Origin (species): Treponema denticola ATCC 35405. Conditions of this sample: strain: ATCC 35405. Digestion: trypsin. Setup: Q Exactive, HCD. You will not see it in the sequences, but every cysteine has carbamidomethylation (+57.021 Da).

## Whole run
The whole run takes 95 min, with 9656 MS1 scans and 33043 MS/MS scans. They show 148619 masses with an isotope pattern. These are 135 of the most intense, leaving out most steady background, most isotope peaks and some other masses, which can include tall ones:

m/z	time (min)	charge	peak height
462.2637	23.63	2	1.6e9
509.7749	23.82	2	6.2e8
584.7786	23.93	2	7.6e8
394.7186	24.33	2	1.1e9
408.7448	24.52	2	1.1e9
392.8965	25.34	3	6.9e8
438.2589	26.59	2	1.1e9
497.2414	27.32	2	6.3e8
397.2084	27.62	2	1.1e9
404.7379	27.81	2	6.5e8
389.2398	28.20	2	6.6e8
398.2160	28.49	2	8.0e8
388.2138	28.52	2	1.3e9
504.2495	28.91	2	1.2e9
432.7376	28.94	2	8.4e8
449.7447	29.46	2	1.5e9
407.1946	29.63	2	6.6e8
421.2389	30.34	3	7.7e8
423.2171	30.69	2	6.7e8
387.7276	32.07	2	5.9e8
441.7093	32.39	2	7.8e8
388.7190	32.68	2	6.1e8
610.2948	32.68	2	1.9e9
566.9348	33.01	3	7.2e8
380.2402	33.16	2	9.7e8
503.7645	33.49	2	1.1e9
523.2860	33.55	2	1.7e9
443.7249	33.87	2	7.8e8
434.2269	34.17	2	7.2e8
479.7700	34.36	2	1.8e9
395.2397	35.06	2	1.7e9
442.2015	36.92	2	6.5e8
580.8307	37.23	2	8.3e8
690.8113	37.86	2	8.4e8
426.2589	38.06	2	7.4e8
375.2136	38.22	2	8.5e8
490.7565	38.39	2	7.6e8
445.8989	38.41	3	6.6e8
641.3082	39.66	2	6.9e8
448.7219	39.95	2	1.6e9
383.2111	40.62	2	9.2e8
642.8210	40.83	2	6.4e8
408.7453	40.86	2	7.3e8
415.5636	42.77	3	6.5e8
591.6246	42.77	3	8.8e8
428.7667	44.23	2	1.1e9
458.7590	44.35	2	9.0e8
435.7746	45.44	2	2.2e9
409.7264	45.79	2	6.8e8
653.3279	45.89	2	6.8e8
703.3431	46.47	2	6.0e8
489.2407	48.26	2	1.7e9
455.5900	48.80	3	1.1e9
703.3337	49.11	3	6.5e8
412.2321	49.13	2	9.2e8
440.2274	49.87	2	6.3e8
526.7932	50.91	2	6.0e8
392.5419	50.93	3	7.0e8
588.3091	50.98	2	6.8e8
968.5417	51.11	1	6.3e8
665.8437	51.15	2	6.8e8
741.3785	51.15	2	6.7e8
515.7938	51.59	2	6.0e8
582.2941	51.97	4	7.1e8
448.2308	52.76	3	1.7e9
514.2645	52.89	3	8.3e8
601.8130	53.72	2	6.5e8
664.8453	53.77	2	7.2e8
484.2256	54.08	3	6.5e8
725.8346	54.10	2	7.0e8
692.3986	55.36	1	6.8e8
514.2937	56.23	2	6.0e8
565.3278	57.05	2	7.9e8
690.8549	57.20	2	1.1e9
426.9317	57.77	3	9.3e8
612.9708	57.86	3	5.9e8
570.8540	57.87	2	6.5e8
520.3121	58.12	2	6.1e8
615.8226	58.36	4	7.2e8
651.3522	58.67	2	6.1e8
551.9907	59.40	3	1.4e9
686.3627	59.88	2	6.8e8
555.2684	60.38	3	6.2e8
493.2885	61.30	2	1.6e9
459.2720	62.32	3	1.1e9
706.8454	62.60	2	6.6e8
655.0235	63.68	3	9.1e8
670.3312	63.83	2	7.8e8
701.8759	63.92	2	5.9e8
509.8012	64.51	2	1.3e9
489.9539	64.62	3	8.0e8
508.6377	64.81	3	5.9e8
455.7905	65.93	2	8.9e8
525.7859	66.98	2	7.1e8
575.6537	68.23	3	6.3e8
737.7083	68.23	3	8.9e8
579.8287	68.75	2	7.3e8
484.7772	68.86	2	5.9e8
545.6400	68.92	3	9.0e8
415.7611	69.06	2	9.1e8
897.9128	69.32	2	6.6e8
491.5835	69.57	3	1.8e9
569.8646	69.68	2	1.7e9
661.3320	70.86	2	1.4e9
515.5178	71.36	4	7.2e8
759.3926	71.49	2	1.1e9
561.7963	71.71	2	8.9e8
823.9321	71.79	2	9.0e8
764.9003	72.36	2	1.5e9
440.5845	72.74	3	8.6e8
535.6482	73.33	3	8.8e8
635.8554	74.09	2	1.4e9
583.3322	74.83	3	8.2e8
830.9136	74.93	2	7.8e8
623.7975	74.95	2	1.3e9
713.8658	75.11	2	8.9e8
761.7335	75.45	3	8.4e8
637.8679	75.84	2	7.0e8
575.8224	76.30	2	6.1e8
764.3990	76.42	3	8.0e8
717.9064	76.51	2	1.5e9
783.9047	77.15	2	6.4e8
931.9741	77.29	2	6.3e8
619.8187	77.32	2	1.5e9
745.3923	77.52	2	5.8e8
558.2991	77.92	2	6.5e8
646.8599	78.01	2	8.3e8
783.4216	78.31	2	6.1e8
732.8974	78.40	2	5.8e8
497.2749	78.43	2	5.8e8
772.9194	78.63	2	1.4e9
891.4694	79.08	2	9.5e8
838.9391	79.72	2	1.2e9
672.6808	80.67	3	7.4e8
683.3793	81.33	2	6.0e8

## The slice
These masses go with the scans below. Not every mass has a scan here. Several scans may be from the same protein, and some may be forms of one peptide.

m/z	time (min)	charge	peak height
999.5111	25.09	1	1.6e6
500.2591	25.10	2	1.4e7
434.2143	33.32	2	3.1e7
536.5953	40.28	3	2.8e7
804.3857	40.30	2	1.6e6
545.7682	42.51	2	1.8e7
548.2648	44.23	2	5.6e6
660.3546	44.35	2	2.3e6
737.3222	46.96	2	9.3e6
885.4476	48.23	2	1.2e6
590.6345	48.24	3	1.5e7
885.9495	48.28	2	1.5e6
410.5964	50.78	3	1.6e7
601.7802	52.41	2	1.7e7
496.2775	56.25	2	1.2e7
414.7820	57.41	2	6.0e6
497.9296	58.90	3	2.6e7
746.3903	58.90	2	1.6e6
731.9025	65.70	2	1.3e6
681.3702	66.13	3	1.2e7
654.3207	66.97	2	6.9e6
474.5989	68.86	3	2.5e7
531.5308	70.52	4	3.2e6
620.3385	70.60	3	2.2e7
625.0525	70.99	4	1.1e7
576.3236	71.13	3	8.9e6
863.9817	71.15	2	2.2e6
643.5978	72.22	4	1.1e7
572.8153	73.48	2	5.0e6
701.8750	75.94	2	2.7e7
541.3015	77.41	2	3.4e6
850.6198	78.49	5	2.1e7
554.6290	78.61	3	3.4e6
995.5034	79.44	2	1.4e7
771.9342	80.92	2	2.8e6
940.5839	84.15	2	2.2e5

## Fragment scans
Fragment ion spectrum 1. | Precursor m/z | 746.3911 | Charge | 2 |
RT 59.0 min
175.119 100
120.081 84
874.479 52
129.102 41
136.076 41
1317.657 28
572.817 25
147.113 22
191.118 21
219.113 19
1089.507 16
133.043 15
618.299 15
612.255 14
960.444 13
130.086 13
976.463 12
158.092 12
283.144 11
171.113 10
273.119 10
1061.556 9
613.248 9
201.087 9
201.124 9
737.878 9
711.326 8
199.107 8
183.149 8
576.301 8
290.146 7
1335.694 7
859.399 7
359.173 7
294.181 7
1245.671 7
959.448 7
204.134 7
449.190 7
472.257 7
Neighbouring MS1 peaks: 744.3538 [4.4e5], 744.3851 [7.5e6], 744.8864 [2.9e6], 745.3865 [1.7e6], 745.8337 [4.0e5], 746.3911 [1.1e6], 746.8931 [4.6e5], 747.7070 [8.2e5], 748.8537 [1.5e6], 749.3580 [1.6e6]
Assigned peaks: 120.081 immonium F, 158.092 y1-NH3, 175.119 y1, 191.118 a2, 201.087 int. AE, 219.113 b2, 273.119 y2-NH3, 290.146 y2, 359.173 int. PFN, 472.257 int. PFNL, 572.817 y9^2, 618.299 b5, 737.878 precursor-NH3^2, 874.479 y7, 976.463 b8, 1317.657 b11
Leading candidate: FAENRPFNLIDR (very high)
Source protein: TPR domain protein (TDE_1125, Q73NM7)

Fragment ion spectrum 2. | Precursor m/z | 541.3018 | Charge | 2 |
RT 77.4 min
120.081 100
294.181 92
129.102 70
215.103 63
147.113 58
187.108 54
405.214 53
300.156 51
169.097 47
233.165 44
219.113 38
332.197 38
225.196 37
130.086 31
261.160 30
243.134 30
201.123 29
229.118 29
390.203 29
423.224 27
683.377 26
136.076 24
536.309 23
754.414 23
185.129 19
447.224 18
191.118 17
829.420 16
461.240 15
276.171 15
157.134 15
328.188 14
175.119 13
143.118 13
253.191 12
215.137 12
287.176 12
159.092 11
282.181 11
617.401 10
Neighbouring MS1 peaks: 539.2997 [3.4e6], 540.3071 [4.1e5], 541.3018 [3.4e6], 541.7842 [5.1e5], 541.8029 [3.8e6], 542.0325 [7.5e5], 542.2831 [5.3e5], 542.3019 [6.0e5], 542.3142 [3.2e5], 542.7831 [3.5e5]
Assigned peaks: 120.081 immonium F, 129.102 y1-H2O, 130.086 y1-NH3, 147.113 y1, 157.134 int. LA-CO, 185.129 int. LA, 187.108 a2, 191.118 int. AF-CO, 201.123 int. DL-CO, 215.103 b2, 219.113 int. AF, 229.118 int. DL, 233.165 int. FI-CO, 243.134 int. IE, 261.160 int. FI, 276.171 y2-H2O, 294.181 y2, 300.156 int. DLA, 328.188 b3, 332.197 int. LAF, 390.203 int. FIE, 405.214 y3-H2O, 423.224 y3, 447.224 int. DLAF, 461.240 int. AFIE, 536.309 y4, 683.377 y5, 754.414 y6
Leading candidate: VDLAFIEFK (very high)
Source protein: TPR domain protein (TDE_1125, Q73NM7)

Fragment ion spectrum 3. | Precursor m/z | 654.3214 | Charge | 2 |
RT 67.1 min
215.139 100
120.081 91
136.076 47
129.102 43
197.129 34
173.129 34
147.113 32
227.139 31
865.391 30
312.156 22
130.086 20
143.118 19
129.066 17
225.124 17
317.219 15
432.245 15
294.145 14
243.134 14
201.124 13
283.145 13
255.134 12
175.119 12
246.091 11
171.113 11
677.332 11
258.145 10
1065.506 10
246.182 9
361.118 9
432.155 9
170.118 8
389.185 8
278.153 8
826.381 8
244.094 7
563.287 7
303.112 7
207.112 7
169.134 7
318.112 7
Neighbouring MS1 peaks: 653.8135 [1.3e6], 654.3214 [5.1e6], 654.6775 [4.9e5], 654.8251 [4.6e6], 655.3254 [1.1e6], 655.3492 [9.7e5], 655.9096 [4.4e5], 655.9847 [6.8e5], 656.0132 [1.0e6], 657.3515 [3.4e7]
Assigned peaks: 129.102 y1-H2O, 130.086 y1-NH3, 147.113 y1, 215.139 a2, 225.124 b2-H2O, 243.134 b2, 246.182 y2, 258.145 int. SLG, 303.112 int. GMN, 312.156 b3-H2O, 317.219 y3, 318.112 int. MDA, 361.118 int. NMD, 389.185 int. SLGM, 432.155 int. NMDA, 432.245 y4, 563.287 y5, 677.332 y6, 865.391 y8, 1065.506 y10
Leading candidate: EISLGMNMDAVK (very high)
Source protein: DUF4468 domain-containing protein (TDE_0066, Q73RM2)

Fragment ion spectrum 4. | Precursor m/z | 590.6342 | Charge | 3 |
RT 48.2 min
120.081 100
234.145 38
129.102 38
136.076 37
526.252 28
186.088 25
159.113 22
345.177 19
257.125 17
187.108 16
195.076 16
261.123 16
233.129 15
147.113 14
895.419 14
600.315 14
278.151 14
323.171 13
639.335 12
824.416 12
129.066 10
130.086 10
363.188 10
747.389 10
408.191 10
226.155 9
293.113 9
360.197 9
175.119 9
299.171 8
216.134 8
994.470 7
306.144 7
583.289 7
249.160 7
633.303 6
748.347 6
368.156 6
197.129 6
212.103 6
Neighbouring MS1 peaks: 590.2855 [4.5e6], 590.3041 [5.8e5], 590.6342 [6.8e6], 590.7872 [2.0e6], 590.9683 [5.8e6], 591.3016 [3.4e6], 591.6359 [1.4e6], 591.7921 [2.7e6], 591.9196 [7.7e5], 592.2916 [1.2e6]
Assigned peaks: 120.081 immonium F, 129.066 int. AG, 129.102 y1-H2O, 130.086 y1-NH3, 136.076 immonium Y, 147.113 y1, 186.088 int. GQ, 195.076 b2-NH3, 212.103 b2, 216.134 y2-H2O, 226.155 int. PK, 233.129 int. PY-CO, 234.145 y2, 257.125 int. QAG, 261.123 int. PY, 293.113 int. YE, 299.171 int. GQI, 323.171 b3-NH3, 345.177 y3-H2O, 363.188 y3, 408.191 int. PYF, 526.252 y4, 583.289 b5-NH3, 600.315 b5, 639.335 y5, 747.389 b6, 824.416 y7
Leading candidate: NPKPYFQAGQIYESK (very high)
Source protein: TPR domain protein (TDE_1125, Q73NM7)

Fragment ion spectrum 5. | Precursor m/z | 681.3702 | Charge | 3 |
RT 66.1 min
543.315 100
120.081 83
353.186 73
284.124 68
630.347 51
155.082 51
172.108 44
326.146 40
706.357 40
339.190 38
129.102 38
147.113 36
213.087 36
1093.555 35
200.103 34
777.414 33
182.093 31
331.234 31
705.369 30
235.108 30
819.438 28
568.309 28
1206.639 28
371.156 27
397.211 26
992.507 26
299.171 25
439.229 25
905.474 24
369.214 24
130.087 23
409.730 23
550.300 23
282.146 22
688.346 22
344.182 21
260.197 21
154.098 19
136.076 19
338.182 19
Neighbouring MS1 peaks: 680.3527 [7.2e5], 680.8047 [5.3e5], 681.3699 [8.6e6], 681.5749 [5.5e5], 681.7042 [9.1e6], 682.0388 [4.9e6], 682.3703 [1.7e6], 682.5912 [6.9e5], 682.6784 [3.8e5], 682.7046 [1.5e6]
Assigned peaks: 120.081 immonium F, 129.102 y1-H2O, 130.087 y1-NH3, 147.113 y1, 172.108 a2, 182.093 b2-H2O, 200.103 b2, 213.087 int. PD, 235.108 int. FS, 260.197 y2, 282.146 b3-NH3, 284.124 int. PDA, 299.171 b3, 326.146 int. TSH, 331.234 y3, 338.182 int. SHI, 353.186 b7-H2O^2, 371.156 int. SPDA, 397.211 int. PDAI, 409.730 b8-H2O^2, 439.229 int. TSHI, 543.315 y5, 568.309 b6-H2O, 630.347 y6, 705.369 b7-H2O, 706.357 b7-NH3, 777.414 y7, 819.438 b8-NH3, 905.474 y9, 992.507 y10, 1093.555 y11, 1206.639 y12
Leading candidate: QAVVTSHIITSGAFSPDAIK (very high)
Source protein: TPR domain protein (TDE_1125, Q73NM7)

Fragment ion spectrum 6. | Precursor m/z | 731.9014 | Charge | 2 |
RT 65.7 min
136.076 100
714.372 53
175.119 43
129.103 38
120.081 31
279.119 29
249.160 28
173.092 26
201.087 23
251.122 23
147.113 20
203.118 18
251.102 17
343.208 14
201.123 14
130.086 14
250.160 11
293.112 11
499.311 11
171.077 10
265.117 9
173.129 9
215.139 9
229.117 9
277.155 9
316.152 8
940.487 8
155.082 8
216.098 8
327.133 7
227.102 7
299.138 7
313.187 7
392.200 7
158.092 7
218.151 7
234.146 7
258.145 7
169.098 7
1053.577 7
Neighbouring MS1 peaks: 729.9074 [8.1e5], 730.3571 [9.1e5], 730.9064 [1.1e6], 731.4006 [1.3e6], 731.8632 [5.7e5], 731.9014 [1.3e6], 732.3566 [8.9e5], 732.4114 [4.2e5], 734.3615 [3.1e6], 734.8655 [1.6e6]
Assigned peaks: 120.081 immonium F, 158.092 y1-NH3, 175.119 y1, 251.122 a2, 279.119 b2, 343.208 y3, 392.200 b3, 499.311 y4, 940.487 y8-NH3, 1053.577 y9-NH3
Leading candidate: FMILTIEDRPAR picked at isotope +1 (high)
Source protein: Cyclic nucleotide-binding protein (TDE_2616, Q73JF9)

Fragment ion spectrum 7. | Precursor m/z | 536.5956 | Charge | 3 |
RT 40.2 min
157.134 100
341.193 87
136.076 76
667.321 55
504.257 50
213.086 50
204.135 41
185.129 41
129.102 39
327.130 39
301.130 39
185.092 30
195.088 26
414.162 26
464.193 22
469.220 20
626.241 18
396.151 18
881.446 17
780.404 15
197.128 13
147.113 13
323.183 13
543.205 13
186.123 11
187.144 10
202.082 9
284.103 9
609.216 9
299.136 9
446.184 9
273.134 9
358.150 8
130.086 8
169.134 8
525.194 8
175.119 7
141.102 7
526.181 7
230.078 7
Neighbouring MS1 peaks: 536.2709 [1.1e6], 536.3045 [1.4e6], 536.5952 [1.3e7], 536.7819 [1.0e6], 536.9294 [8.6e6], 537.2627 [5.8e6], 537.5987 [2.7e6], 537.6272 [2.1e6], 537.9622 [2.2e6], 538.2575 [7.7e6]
Assigned peaks: 129.102 y1-H2O, 130.086 y1-NH3, 136.076 immonium Y, 147.113 y1, 157.134 a2, 185.092 int. PD-CO, 185.129 b2, 186.123 y2-H2O, 195.088 int. HG, 202.082 int. NS, 204.135 y2, 213.086 int. PD, 230.078 int. DN, 273.134 int. YH-CO, 301.130 int. YH, 323.183 y3-H2O, 327.130 int. PDN, 341.193 y3, 358.150 int. YHG, 414.162 int. PDNS, 464.193 int. YYH, 504.257 y4, 543.205 int. PDNSE, 667.321 y5, 780.404 y6, 881.446 y7
Leading candidate: LAPDNSETLYYHGK (very high)
Source protein: TPR domain protein (TDE_1125, Q73NM7)

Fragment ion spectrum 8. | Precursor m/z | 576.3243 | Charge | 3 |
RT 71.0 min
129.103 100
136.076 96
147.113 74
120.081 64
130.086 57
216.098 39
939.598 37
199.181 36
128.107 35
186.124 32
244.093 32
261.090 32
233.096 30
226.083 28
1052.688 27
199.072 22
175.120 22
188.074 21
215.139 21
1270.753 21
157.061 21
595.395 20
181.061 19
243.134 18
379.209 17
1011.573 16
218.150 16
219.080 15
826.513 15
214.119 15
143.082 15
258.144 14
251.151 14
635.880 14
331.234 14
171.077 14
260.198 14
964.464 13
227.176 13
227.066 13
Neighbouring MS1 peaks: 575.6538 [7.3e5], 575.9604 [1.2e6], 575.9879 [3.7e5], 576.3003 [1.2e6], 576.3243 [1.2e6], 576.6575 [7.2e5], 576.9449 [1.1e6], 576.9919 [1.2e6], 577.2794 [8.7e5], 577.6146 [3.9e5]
Assigned peaks: 129.103 y1-H2O, 130.086 y1-NH3, 147.113 y1, 216.098 a2, 226.083 b2-H2O, 227.066 b2-NH3, 244.093 b2, 260.198 y2, 331.234 y3, 635.880 y11^2, 826.513 y7, 939.598 y8, 1052.688 y9, 1270.753 y11
Leading candidate: NENVSMILERPLAIK (very high)
Source protein: DUF4468 domain-containing protein (TDE_0066, Q73RM2)

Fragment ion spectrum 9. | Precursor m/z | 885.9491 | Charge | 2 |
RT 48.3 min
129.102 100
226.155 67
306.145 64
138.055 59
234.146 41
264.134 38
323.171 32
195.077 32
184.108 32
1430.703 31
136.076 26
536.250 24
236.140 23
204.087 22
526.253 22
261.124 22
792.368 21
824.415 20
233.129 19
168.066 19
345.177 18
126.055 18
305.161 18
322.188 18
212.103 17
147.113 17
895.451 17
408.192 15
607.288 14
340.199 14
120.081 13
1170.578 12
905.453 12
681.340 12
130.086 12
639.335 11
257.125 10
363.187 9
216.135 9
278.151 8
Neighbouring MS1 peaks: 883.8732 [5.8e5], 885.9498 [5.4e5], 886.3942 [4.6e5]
Assigned peaks: 120.081 immonium F, 129.102 y1-H2O, 130.086 y1-NH3, 136.076 immonium Y, 147.113 y1, 184.108 a2, 195.077 b2-NH3, 212.103 b2, 216.135 y2-H2O, 226.155 int. PK, 233.129 int. PY-CO, 234.146 y2, 257.125 int. QAG, 261.124 int. PY, 322.188 b3-H2O, 323.171 b3-NH3, 340.199 b3, 345.177 y3-H2O, 363.187 y3, 408.192 int. PYF, 526.253 y4, 536.250 int. PYFQ, 607.288 int. PYFQA, 639.335 y5, 824.415 y7, 895.451 y8, 1170.578 y10, 1430.703 y12
Leading candidate: NPKPYFQAGQIYESK picked at isotope +1 (very high)
Source protein: TPR domain protein (TDE_1125, Q73NM7)

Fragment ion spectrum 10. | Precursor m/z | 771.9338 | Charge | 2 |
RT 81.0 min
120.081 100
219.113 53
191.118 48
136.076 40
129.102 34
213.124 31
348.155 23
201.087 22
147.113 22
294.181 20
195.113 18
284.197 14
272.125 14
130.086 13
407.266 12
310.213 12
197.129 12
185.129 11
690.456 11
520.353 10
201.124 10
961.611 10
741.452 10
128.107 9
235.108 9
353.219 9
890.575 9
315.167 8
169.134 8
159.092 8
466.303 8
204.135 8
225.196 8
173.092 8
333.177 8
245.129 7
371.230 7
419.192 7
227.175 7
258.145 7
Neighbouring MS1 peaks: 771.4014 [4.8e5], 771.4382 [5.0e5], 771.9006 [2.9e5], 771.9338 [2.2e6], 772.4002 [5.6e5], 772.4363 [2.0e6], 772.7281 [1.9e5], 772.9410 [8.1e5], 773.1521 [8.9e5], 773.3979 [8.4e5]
Assigned peaks: 120.081 immonium F, 129.102 y1-H2O, 130.086 y1-NH3, 136.076 immonium Y, 147.113 y1, 173.092 int. AE-CO, 191.118 a2, 201.087 int. AE, 201.124 int. SL, 219.113 b2, 227.175 int. LL, 235.108 int. AY, 258.145 int. SLG, 272.125 int. AEA, 284.197 int. LGL, 294.181 y2, 348.155 b3, 371.230 int. SLGL, 407.266 y3, 419.192 b4, 520.353 y4, 690.456 y6, 890.575 y8, 961.611 y9
Leading candidate: FAEAYASLGLLLFK (very high)
Source protein: TPR domain protein (TDE_1125, Q73NM7)

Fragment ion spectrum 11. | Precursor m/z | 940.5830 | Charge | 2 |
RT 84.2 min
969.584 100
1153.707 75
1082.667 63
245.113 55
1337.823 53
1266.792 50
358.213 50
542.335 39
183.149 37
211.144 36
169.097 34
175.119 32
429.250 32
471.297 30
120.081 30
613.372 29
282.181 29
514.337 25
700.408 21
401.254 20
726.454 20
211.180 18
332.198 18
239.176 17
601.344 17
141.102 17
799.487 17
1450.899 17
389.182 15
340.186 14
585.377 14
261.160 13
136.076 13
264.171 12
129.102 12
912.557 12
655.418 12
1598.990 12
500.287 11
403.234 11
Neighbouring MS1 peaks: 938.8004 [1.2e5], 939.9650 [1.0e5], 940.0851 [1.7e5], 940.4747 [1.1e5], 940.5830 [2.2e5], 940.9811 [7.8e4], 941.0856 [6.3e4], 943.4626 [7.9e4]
Assigned peaks: 120.081 immonium F, 141.102 a2, 169.097 b2, 175.119 y1, 183.149 int. PI-CO, 211.144 int. PI, 261.160 int. IF, 264.171 b3-H2O, 282.181 b3, 332.198 int. FLA, 358.213 int. PIF, 401.254 a4, 429.250 b4, 471.297 int. PIFL, 514.337 a5, 542.335 b5, 585.377 a6, 601.344 y6, 613.372 b6, 655.418 int. PIFLAL, 700.408 y7, 726.454 b7, 799.487 y8, 912.557 y9, 969.584 y10, 1082.667 y11, 1153.707 y12, 1266.792 y13, 1337.823 y14, 1450.899 y15
Leading candidate: APIFLALAIGLVVGGLAQR picked at isotope +1 (very high)
Source protein: Conserved domain protein (TDE_2467, Q73JR7)

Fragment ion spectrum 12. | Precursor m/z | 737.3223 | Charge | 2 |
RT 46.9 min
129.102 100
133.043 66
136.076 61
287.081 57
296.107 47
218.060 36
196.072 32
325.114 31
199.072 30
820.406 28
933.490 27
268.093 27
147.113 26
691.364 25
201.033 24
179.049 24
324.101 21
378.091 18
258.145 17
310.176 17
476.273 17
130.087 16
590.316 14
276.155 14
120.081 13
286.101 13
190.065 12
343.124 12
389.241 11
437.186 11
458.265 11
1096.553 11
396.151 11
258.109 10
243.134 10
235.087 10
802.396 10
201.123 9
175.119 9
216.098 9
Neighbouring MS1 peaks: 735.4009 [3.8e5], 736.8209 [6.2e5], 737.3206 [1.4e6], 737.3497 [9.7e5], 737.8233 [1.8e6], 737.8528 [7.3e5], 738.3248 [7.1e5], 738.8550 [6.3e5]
Assigned peaks: 129.102 y1-H2O, 130.087 y1-NH3, 133.043 immonium C(cam), 136.076 immonium Y, 147.113 y1, 190.065 a2, 218.060 b2, 258.145 y2-H2O, 276.155 y2, 378.091 b3, 389.241 y3, 437.186 int. CYL, 458.265 y4-H2O, 476.273 y4, 590.316 y5, 691.364 y6, 802.396 y7-H2O, 820.406 y7, 933.490 y8, 1096.553 y9
Leading candidate: GCCYLETNSLEK (very high)
Source protein: TPR domain protein (TDE_1125, Q73NM7)

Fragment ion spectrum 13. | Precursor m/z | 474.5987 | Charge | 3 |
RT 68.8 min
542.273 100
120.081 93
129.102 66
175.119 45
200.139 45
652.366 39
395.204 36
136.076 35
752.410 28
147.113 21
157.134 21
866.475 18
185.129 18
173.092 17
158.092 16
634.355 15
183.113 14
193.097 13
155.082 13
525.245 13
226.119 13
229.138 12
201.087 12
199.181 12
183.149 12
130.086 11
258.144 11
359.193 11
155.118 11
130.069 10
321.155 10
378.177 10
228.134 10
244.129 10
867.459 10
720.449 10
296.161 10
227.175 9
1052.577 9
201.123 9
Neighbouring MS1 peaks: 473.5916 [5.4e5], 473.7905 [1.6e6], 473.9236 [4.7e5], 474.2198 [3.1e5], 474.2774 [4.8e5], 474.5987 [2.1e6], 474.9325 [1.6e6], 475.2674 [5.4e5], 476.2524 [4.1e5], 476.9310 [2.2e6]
Assigned peaks: 120.081 immonium F, 136.076 immonium Y, 157.134 int. AL-CO, 158.092 y1-NH3, 173.092 a2, 175.119 y1, 185.129 int. AL, 199.181 int. LL-CO, 201.087 b2, 227.175 int. LL, 244.129 int. KD, 296.161 b3-H2O, 321.155 y2-NH3, 378.177 y3-NH3, 395.204 y3, 525.245 y4-NH3, 542.273 y4, 652.366 b6-H2O, 752.410 y6
Leading candidate: EALLKDPIFGYR (high)
Source protein: DUF4468 domain-containing protein (TDE_0066, Q73RM2)

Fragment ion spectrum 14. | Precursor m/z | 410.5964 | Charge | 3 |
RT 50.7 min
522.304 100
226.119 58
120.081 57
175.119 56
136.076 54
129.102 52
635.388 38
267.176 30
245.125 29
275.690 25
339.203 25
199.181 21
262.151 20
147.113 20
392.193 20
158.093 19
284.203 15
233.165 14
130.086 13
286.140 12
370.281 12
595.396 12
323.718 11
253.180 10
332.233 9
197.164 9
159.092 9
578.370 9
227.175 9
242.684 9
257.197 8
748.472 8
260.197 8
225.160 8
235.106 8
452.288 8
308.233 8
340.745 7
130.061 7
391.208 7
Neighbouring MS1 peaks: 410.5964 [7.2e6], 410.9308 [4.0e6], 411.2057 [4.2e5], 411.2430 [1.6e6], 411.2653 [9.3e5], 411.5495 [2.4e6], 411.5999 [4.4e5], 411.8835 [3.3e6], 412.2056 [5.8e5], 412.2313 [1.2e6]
Assigned peaks: 120.081 immonium F, 129.102 b2^2, 158.093 y1-NH3, 175.119 y1, 199.181 int. LL-CO, 226.119 int. PQ, 227.175 int. LL, 235.106 int. FS, 245.125 y2-NH3, 257.197 b2, 262.151 y2, 339.203 int. PQL, 391.208 y3-H2O, 392.193 y3-NH3, 452.288 int. PQLL, 522.304 y4, 578.370 b5-NH3, 595.396 b5, 635.388 y5, 748.472 y6
Leading candidate: KKPQLLIFSR (very high)
Source protein: TPR domain protein (TDE_1125, Q73NM7)

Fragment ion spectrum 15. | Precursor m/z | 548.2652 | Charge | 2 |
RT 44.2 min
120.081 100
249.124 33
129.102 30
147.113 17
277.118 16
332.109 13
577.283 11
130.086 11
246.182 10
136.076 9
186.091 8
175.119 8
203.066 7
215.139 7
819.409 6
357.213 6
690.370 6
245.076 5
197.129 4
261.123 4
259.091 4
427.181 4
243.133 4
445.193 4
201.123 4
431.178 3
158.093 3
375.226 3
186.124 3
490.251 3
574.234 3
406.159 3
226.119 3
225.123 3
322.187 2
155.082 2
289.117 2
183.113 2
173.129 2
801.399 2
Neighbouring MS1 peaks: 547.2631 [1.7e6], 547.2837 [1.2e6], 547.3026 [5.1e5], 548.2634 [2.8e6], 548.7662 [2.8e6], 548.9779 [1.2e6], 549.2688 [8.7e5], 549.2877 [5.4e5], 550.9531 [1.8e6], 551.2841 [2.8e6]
Assigned peaks: 120.081 immonium F, 129.102 y1-H2O, 130.086 y1-NH3, 147.113 y1, 173.129 int. IS-CO, 183.113 int. IS-H2O, 201.123 int. IS, 203.066 int. SD, 215.139 int. EI-CO, 225.123 int. EI-H2O, 243.133 int. EI, 245.076 int. DE, 246.182 y2, 249.124 a2, 259.091 int. EE, 277.118 b2, 332.109 int. SDE, 357.213 y3-H2O, 375.226 y3, 406.159 b3, 431.178 int. SDEV, 445.193 int. EISD, 490.251 y4, 577.283 y5, 690.370 y6, 801.399 y7-H2O, 819.409 y7
Leading candidate: FEEISDEVK (very high)
Source protein: P-type Zn(2+) transporter (cadA, Q73MX2)

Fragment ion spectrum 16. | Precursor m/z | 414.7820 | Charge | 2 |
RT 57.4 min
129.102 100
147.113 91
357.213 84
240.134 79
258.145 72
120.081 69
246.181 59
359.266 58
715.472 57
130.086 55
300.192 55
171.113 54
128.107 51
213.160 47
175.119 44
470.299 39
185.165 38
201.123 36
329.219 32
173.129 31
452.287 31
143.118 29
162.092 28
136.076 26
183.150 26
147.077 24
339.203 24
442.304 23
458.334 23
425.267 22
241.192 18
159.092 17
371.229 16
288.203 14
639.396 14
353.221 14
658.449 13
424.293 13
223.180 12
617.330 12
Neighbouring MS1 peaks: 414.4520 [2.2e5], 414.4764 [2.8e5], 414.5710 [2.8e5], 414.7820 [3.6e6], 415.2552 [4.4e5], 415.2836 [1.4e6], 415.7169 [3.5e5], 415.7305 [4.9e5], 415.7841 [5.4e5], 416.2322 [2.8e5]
Assigned peaks: 129.102 y1-H2O, 130.086 y1-NH3, 143.118 a2, 147.113 y1, 171.113 b2, 173.129 int. SL-CO, 185.165 int. LV-CO, 201.123 int. SL, 213.160 int. LV, 240.134 b3-H2O, 246.181 y2, 258.145 b3, 300.192 int. SLV, 353.221 b4-H2O, 357.213 int. GSLV, 359.266 y3, 371.229 b4, 442.304 a5, 452.287 b5-H2O, 458.334 y4, 470.299 b5, 658.449 y6, 715.472 y7
Leading candidate: IGSLVLVK (very high)
Source protein: P-type Zn(2+) transporter (cadA, Q73MX2)

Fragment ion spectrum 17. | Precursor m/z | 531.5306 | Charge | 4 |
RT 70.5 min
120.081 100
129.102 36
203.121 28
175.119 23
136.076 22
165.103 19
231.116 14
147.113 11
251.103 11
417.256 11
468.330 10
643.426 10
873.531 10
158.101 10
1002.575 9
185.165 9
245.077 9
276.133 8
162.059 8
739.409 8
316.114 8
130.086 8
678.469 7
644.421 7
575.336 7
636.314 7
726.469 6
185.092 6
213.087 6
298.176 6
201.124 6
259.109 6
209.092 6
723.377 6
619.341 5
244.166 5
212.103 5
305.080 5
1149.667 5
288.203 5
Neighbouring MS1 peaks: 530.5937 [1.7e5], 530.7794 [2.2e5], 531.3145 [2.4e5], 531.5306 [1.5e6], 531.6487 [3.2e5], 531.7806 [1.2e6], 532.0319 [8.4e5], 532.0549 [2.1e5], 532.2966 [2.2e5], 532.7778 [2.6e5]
Assigned peaks: 120.081 immonium F, 175.119 y1, 259.109 b2-NH3, 276.133 b2, 316.114 int. DEA, 417.256 y3, 643.426 y5, 873.531 y7-CH4SO, 1002.575 y8-CH4SO
Leading candidate: FQQPDEALKEFM(+15.99)LLNKR (high)
Source protein: TPR domain protein (TDE_1125, Q73NM7)

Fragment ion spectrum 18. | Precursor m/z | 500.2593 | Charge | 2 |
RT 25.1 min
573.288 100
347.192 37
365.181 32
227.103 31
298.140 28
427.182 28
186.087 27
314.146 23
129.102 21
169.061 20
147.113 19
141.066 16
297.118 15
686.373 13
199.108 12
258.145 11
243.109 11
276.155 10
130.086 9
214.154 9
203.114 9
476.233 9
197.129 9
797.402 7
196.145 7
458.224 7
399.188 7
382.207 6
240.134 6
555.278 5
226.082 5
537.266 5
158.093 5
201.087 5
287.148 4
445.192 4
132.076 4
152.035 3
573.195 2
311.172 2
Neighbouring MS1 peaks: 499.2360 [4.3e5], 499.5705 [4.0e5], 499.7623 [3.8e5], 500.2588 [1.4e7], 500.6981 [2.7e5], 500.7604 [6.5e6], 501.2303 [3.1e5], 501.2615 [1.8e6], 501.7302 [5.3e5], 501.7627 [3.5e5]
Assigned peaks: 129.102 y1-H2O, 130.086 y1-NH3, 147.113 y1, 158.093 a2, 169.061 b2-NH3, 186.087 b2, 199.108 int. PE-CO, 201.087 int. EA, 227.103 int. PE, 243.109 int. NQ, 258.145 y2-H2O, 276.155 y2, 287.148 y5^2, 297.118 b3-NH3, 298.140 int. PEA, 314.146 b3, 347.192 y3, 427.182 int. PEAE, 458.224 y4-H2O, 476.233 y4, 555.278 y5-H2O, 573.288 y5, 686.373 y6, 797.402 y7-NH3
Leading candidate: ANQIPEAEK (very high)
Source protein: TPR domain protein (TDE_1125, Q73NM7)

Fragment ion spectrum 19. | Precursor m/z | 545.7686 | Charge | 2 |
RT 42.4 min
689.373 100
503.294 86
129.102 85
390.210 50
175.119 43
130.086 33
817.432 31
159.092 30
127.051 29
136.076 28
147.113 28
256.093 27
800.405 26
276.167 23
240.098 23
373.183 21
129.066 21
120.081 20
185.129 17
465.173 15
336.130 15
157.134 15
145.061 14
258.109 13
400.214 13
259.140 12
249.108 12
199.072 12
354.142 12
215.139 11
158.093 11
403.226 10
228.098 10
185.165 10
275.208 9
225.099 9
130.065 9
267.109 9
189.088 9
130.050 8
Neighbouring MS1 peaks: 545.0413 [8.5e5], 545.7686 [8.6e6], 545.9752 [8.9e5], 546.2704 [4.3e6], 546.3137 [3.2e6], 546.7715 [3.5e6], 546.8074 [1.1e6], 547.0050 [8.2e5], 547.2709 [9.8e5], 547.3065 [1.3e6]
Assigned peaks: 127.051 b2-H2O, 145.061 b2, 158.093 y1-NH3, 159.092 immonium W, 175.119 y1, 240.098 int. EQ-H2O, 256.093 b3-H2O, 258.109 int. EQ, 259.140 y2-NH3, 276.167 y2, 373.183 y3-NH3, 390.210 y3, 400.214 y6-H2O^2, 503.294 y4, 689.373 y5, 800.405 y6-NH3, 817.432 y6
Leading candidate: GSEQWLNTR (very high)
Source protein: TPR domain protein (TDE_1125, Q73NM7)

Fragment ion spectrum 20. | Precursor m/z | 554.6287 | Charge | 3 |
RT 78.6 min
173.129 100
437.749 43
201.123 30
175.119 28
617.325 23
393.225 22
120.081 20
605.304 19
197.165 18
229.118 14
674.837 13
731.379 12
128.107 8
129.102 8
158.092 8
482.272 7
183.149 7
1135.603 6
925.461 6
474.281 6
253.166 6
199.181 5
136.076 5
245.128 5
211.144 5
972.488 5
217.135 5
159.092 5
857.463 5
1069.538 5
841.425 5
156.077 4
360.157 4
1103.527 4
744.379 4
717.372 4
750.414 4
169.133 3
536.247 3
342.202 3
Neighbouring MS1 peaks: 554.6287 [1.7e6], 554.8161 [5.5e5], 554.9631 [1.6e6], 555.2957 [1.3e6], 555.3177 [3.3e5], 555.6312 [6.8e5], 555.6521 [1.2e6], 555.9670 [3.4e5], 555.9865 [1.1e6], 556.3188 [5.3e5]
Assigned peaks: 120.081 immonium F, 158.092 y1-NH3, 173.129 a2, 175.119 y1, 201.123 b2, 229.118 int. ID, 342.202 int. IID, 360.157 int. DLM, 393.225 y3, 437.749 y7^2, 482.272 int. DLRP, 605.304 y5, 617.325 y10^2, 674.837 y11^2, 731.379 y12^2, 744.379 b13^2, 857.463 y7-NH3, 972.488 y8-NH3, 1103.527 y9-NH3
Leading candidate: SIIDLMDLRPDFAR (very high)
Source protein: P-type Zn(2+) transporter (cadA, Q73MX2)

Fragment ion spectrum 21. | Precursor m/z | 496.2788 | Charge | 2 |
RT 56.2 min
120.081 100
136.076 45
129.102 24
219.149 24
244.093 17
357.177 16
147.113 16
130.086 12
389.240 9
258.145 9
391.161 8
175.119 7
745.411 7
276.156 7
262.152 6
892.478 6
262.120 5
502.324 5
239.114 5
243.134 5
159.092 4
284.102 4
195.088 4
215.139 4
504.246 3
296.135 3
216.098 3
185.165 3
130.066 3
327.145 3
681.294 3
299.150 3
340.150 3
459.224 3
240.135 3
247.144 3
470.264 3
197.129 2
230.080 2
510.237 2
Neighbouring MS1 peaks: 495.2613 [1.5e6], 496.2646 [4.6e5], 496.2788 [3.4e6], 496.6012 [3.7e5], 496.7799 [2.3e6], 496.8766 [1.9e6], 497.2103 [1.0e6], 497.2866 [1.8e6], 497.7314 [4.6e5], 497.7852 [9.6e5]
Assigned peaks: 120.081 immonium F, 129.102 y1-H2O, 130.086 y1-NH3, 147.113 y1, 215.139 int. EL-CO, 216.098 int. NE-CO, 219.149 a2, 243.134 int. EL, 244.093 int. NE, 247.144 b2, 258.145 y2-H2O, 262.120 int. FN, 276.156 y2, 357.177 int. NEL, 389.240 y3, 391.161 int. FNE, 470.264 int. NELL, 502.324 y4, 504.246 int. FNEL, 745.411 y6, 892.478 y7
Leading candidate: VFNELLEK (very high)
Source protein: DUF4468 domain-containing protein (TDE_0066, Q73RM2)

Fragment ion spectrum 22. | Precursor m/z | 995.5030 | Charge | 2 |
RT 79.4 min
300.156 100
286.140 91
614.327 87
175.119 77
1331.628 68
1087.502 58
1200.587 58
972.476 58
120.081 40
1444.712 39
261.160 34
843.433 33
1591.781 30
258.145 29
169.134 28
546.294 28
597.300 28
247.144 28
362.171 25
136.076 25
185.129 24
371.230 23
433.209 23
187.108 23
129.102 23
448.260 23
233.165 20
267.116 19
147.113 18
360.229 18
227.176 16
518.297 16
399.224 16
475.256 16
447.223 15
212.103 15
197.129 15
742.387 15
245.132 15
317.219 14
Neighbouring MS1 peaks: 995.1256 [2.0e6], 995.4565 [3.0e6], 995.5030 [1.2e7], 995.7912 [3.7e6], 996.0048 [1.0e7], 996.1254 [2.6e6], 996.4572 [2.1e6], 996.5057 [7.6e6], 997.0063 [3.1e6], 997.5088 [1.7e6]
Assigned peaks: 120.081 immonium F, 175.119 y1, 185.129 b2, 212.103 int. PN, 233.165 int. FL-CO, 245.132 int. LM, 247.144 int. VF, 261.160 int. FL, 286.140 int. ADV, 300.156 b3, 360.229 int. VFL, 362.171 int. DVF, 371.230 a4, 399.224 b4, 433.209 int. ADVF, 475.256 int. DVFL, 518.297 a5, 546.294 b5, 597.300 y5-NH3, 614.327 y5, 742.387 y6, 843.433 y7, 972.476 y8, 1087.502 y9, 1200.587 y10, 1331.628 y11, 1444.712 y12, 1591.781 y13
Leading candidate: IADVFLMLDETQPNLDR (very high)
Source protein: Cyclic nucleotide-binding protein (TDE_2616, Q73JF9)

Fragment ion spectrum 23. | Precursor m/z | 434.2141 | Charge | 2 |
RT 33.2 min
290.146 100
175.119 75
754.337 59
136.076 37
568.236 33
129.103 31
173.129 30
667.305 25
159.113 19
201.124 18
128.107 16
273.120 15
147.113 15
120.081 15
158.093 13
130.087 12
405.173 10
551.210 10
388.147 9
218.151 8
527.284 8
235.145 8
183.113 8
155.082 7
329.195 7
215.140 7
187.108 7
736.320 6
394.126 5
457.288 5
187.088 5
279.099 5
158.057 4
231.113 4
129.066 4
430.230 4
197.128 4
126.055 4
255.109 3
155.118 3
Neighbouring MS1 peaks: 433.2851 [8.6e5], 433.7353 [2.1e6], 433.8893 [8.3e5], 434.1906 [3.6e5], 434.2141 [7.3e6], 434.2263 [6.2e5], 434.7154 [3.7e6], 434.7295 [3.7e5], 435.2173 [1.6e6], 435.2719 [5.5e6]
Assigned peaks: 136.076 immonium Y, 158.093 y1-NH3, 159.113 int. SV-CO, 173.129 a2, 175.119 y1, 183.113 b2-H2O, 187.108 int. SV, 201.124 b2, 273.120 y2-NH3, 279.099 int. YD, 290.146 y2, 388.147 y3-NH3, 394.126 int. YDD, 405.173 y3, 551.210 y4-NH3, 568.236 y4, 667.305 y5, 736.320 y6-H2O, 754.337 y6
Leading candidate: ISVYDDR (very high)
Source protein: Cyclic nucleotide-binding protein (TDE_2616, Q73JF9)

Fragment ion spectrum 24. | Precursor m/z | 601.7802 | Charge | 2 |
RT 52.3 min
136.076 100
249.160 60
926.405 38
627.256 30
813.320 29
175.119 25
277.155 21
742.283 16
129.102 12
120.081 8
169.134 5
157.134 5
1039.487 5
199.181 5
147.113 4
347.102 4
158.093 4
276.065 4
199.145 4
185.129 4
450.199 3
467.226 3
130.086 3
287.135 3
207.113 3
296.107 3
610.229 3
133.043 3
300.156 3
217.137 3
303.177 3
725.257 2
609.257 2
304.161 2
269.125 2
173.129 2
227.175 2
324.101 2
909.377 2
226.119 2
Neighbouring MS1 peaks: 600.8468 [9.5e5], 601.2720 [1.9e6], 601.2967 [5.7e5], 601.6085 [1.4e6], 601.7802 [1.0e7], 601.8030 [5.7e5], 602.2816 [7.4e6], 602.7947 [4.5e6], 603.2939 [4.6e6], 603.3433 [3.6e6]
Assigned peaks: 133.043 immonium C(cam), 136.076 immonium Y, 157.134 int. LA-CO, 158.093 y1-NH3, 175.119 y1, 185.129 int. LA, 199.181 int. LL-CO, 227.175 int. LL, 249.160 a2, 276.065 int. DC, 277.155 b2, 287.135 y2-NH3, 296.107 int. CY-CO, 300.156 int. LAD, 304.161 y2, 324.101 int. CY, 347.102 int. ADC, 450.199 y3-NH3, 467.226 y3, 610.229 y4-NH3, 627.256 y4, 725.257 y5-NH3, 742.283 y5, 813.320 y6, 909.377 y7-NH3, 926.405 y7, 1039.487 y8
Leading candidate: YLLADCYER (very high)
Source protein: TPR domain protein (TDE_1125, Q73NM7)

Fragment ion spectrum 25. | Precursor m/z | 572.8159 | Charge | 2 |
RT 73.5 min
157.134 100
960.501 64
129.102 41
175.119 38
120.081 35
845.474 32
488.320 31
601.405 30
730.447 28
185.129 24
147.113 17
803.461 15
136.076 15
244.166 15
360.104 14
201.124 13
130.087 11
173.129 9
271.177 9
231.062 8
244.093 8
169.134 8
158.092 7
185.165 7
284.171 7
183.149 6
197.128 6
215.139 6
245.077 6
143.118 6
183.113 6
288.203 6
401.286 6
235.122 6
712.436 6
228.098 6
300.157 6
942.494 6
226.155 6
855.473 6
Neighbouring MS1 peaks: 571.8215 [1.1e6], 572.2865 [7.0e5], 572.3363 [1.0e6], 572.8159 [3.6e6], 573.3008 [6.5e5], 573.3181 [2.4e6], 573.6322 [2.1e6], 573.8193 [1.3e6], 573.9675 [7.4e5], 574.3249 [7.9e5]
Assigned peaks: 157.134 a2, 158.092 y1-NH3, 173.129 int. IS-CO, 175.119 y1, 183.113 int. IS-H2O, 185.129 b2, 201.124 int. IS, 231.062 int. DD, 245.077 int. DE, 271.177 y2-NH3, 288.203 y2, 300.157 b3, 360.104 int. DDE, 401.286 y3, 488.320 y4, 601.405 y5, 712.436 y6-H2O, 730.447 y6, 845.474 y7, 942.494 y8-H2O, 960.501 y8
Leading candidate: ALDDEISLLR (very high)
Source protein: 4-hydroxy-3-methylbut-2-en-1-yl diphosphate synthase (flavodoxin) (ispG, Q73N90)

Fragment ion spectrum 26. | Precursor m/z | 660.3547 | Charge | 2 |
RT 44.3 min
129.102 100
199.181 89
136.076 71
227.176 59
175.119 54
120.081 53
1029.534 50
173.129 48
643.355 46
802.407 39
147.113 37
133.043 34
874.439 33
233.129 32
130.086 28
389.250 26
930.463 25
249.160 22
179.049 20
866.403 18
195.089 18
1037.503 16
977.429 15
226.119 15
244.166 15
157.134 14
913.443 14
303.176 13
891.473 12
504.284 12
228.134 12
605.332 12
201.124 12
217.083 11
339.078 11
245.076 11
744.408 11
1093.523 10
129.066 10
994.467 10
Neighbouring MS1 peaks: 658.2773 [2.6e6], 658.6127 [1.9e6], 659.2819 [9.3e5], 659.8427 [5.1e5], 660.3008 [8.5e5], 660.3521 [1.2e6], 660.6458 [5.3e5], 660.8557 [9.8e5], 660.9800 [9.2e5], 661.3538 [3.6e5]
Assigned peaks: 175.119 y1, 199.181 a2, 227.176 b2, 389.250 y3, 504.284 y4, 605.332 y5, 802.407 y7-CH4SO, 866.403 y7, 913.443 b8-H2O, 930.463 y8-CH4SO, 977.429 y8-NH3, 994.467 y8, 1029.534 y9-CH4SO, 1093.523 y9
Leading candidate: IIVQNM(+15.99)TDLTR (very high)
Source protein: Cyclic nucleotide-binding protein (TDE_2616, Q73JF9)

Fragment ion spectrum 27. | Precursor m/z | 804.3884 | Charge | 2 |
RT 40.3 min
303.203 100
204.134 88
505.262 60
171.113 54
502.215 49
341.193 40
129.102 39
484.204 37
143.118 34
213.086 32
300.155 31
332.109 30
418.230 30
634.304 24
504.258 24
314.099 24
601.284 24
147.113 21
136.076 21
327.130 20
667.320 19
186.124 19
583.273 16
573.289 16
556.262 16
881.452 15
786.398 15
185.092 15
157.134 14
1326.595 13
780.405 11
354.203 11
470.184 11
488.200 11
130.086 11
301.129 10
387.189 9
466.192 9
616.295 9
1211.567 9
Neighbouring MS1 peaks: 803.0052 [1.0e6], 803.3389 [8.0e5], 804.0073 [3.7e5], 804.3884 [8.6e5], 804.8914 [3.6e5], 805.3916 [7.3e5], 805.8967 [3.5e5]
Same neutral mass as scan 7, at another charge and at about the same time. Recurring here: that scan's y1, y2, y3, y4, y5, y6 and y7.
Assigned peaks: 129.102 y1-H2O, 130.086 y1-NH3, 136.076 immonium Y, 147.113 y1, 157.134 a2, 186.124 y2-H2O, 204.134 y2, 327.130 int. PDN, 341.193 y3, 504.258 y4, 667.320 y5, 780.405 y6, 881.452 y7, 1211.567 y10, 1326.595 y11
Leading candidate: LAPDNSETLYYHGK (very high)
Source protein: TPR domain protein (TDE_1125, Q73NM7)

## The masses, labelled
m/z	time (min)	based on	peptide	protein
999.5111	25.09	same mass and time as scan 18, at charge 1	ANQIPEAEK	TPR domain protein (Q73NM7)
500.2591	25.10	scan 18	ANQIPEAEK	TPR domain protein (Q73NM7)
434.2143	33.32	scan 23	ISVYDDR	Cyclic nucleotide-binding protein (Q73JF9)
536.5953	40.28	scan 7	LAPDNSETLYYHGK	TPR domain protein (Q73NM7)
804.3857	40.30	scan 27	LAPDNSETLYYHGK	TPR domain protein (Q73NM7)
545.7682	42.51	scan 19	GSEQWLNTR	TPR domain protein (Q73NM7)
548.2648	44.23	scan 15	FEEISDEVK	cadA
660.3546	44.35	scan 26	IIVQNM(+15.99)TDLTR	Cyclic nucleotide-binding protein (Q73JF9)
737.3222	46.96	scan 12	GCCYLETNSLEK	TPR domain protein (Q73NM7)
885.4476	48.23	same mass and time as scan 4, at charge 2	NPKPYFQAGQIYESK	TPR domain protein (Q73NM7)
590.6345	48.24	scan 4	NPKPYFQAGQIYESK	TPR domain protein (Q73NM7)
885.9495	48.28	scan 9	NPKPYFQAGQIYESK picked at isotope +1	TPR domain protein (Q73NM7)
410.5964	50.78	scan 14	KKPQLLIFSR	TPR domain protein (Q73NM7)
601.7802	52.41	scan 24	YLLADCYER	TPR domain protein (Q73NM7)
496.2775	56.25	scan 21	VFNELLEK	DUF4468 domain-containing protein (Q73RM2)
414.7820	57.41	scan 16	IGSLVLVK	cadA
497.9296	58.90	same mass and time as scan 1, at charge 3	FAENRPFNLIDR	TPR domain protein (Q73NM7)
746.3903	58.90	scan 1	FAENRPFNLIDR	TPR domain protein (Q73NM7)
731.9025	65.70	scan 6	FMILTIEDRPAR picked at isotope +1	Cyclic nucleotide-binding protein (Q73JF9)
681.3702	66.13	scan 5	QAVVTSHIITSGAFSPDAIK	TPR domain protein (Q73NM7)
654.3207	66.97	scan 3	EISLGMNMDAVK	DUF4468 domain-containing protein (Q73RM2)
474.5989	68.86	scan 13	EALLKDPIFGYR	DUF4468 domain-containing protein (Q73RM2)
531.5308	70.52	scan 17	FQQPDEALKEFM(+15.99)LLNKR	TPR domain protein (Q73NM7)
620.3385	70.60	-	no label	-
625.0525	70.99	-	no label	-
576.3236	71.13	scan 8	NENVSMILERPLAIK	DUF4468 domain-containing protein (Q73RM2)
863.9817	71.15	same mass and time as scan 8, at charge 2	NENVSMILERPLAIK	DUF4468 domain-containing protein (Q73RM2)
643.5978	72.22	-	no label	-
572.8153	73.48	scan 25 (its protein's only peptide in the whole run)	ALDDEISLLR	ispG (rests on one peptide)
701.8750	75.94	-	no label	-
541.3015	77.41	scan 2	VDLAFIEFK	TPR domain protein (Q73NM7)
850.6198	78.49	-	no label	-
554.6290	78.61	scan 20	SIIDLMDLRPDFAR	cadA
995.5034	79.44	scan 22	IADVFLMLDETQPNLDR	Cyclic nucleotide-binding protein (Q73JF9)
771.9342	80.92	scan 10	FAEAYASLGLLLFK	TPR domain protein (Q73NM7)
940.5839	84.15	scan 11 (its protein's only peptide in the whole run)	APIFLALAIGLVVGGLAQR picked at isotope +1	Conserved domain protein (Q73JR7) (rests on one peptide)

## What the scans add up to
- Scans 1, 2, 4, 5, 7, 9, 10, 12, 14, 17, 18, 19, 24 and 27: 12 peptides of TPR domain protein (TDE_1125, Q73NM7). These scans cover residues 79-87, 115-131, 135-149, 169-191, 199-212, 245-256, 281-289, 374-392 and 412-443 of its 457 residues.
- Scans 3, 8, 13 and 21: 4 peptides of DUF4468 domain-containing protein (TDE_0066, Q73RM2). These scans cover residues 51-74, 150-164 and 170-177 of its 196 residues.
- Scans 6, 22, 23 and 26: 4 peptides of Cyclic nucleotide-binding protein (TDE_2616, Q73JF9). These scans cover residues 121-149 and 187-204 of its 219 residues.
- Scans 15, 16 and 20: 3 peptides of P-type Zn(2+) transporter (cadA, Q73MX2). These scans cover residues 112-125, 143-150 and 519-527 of its 643 residues.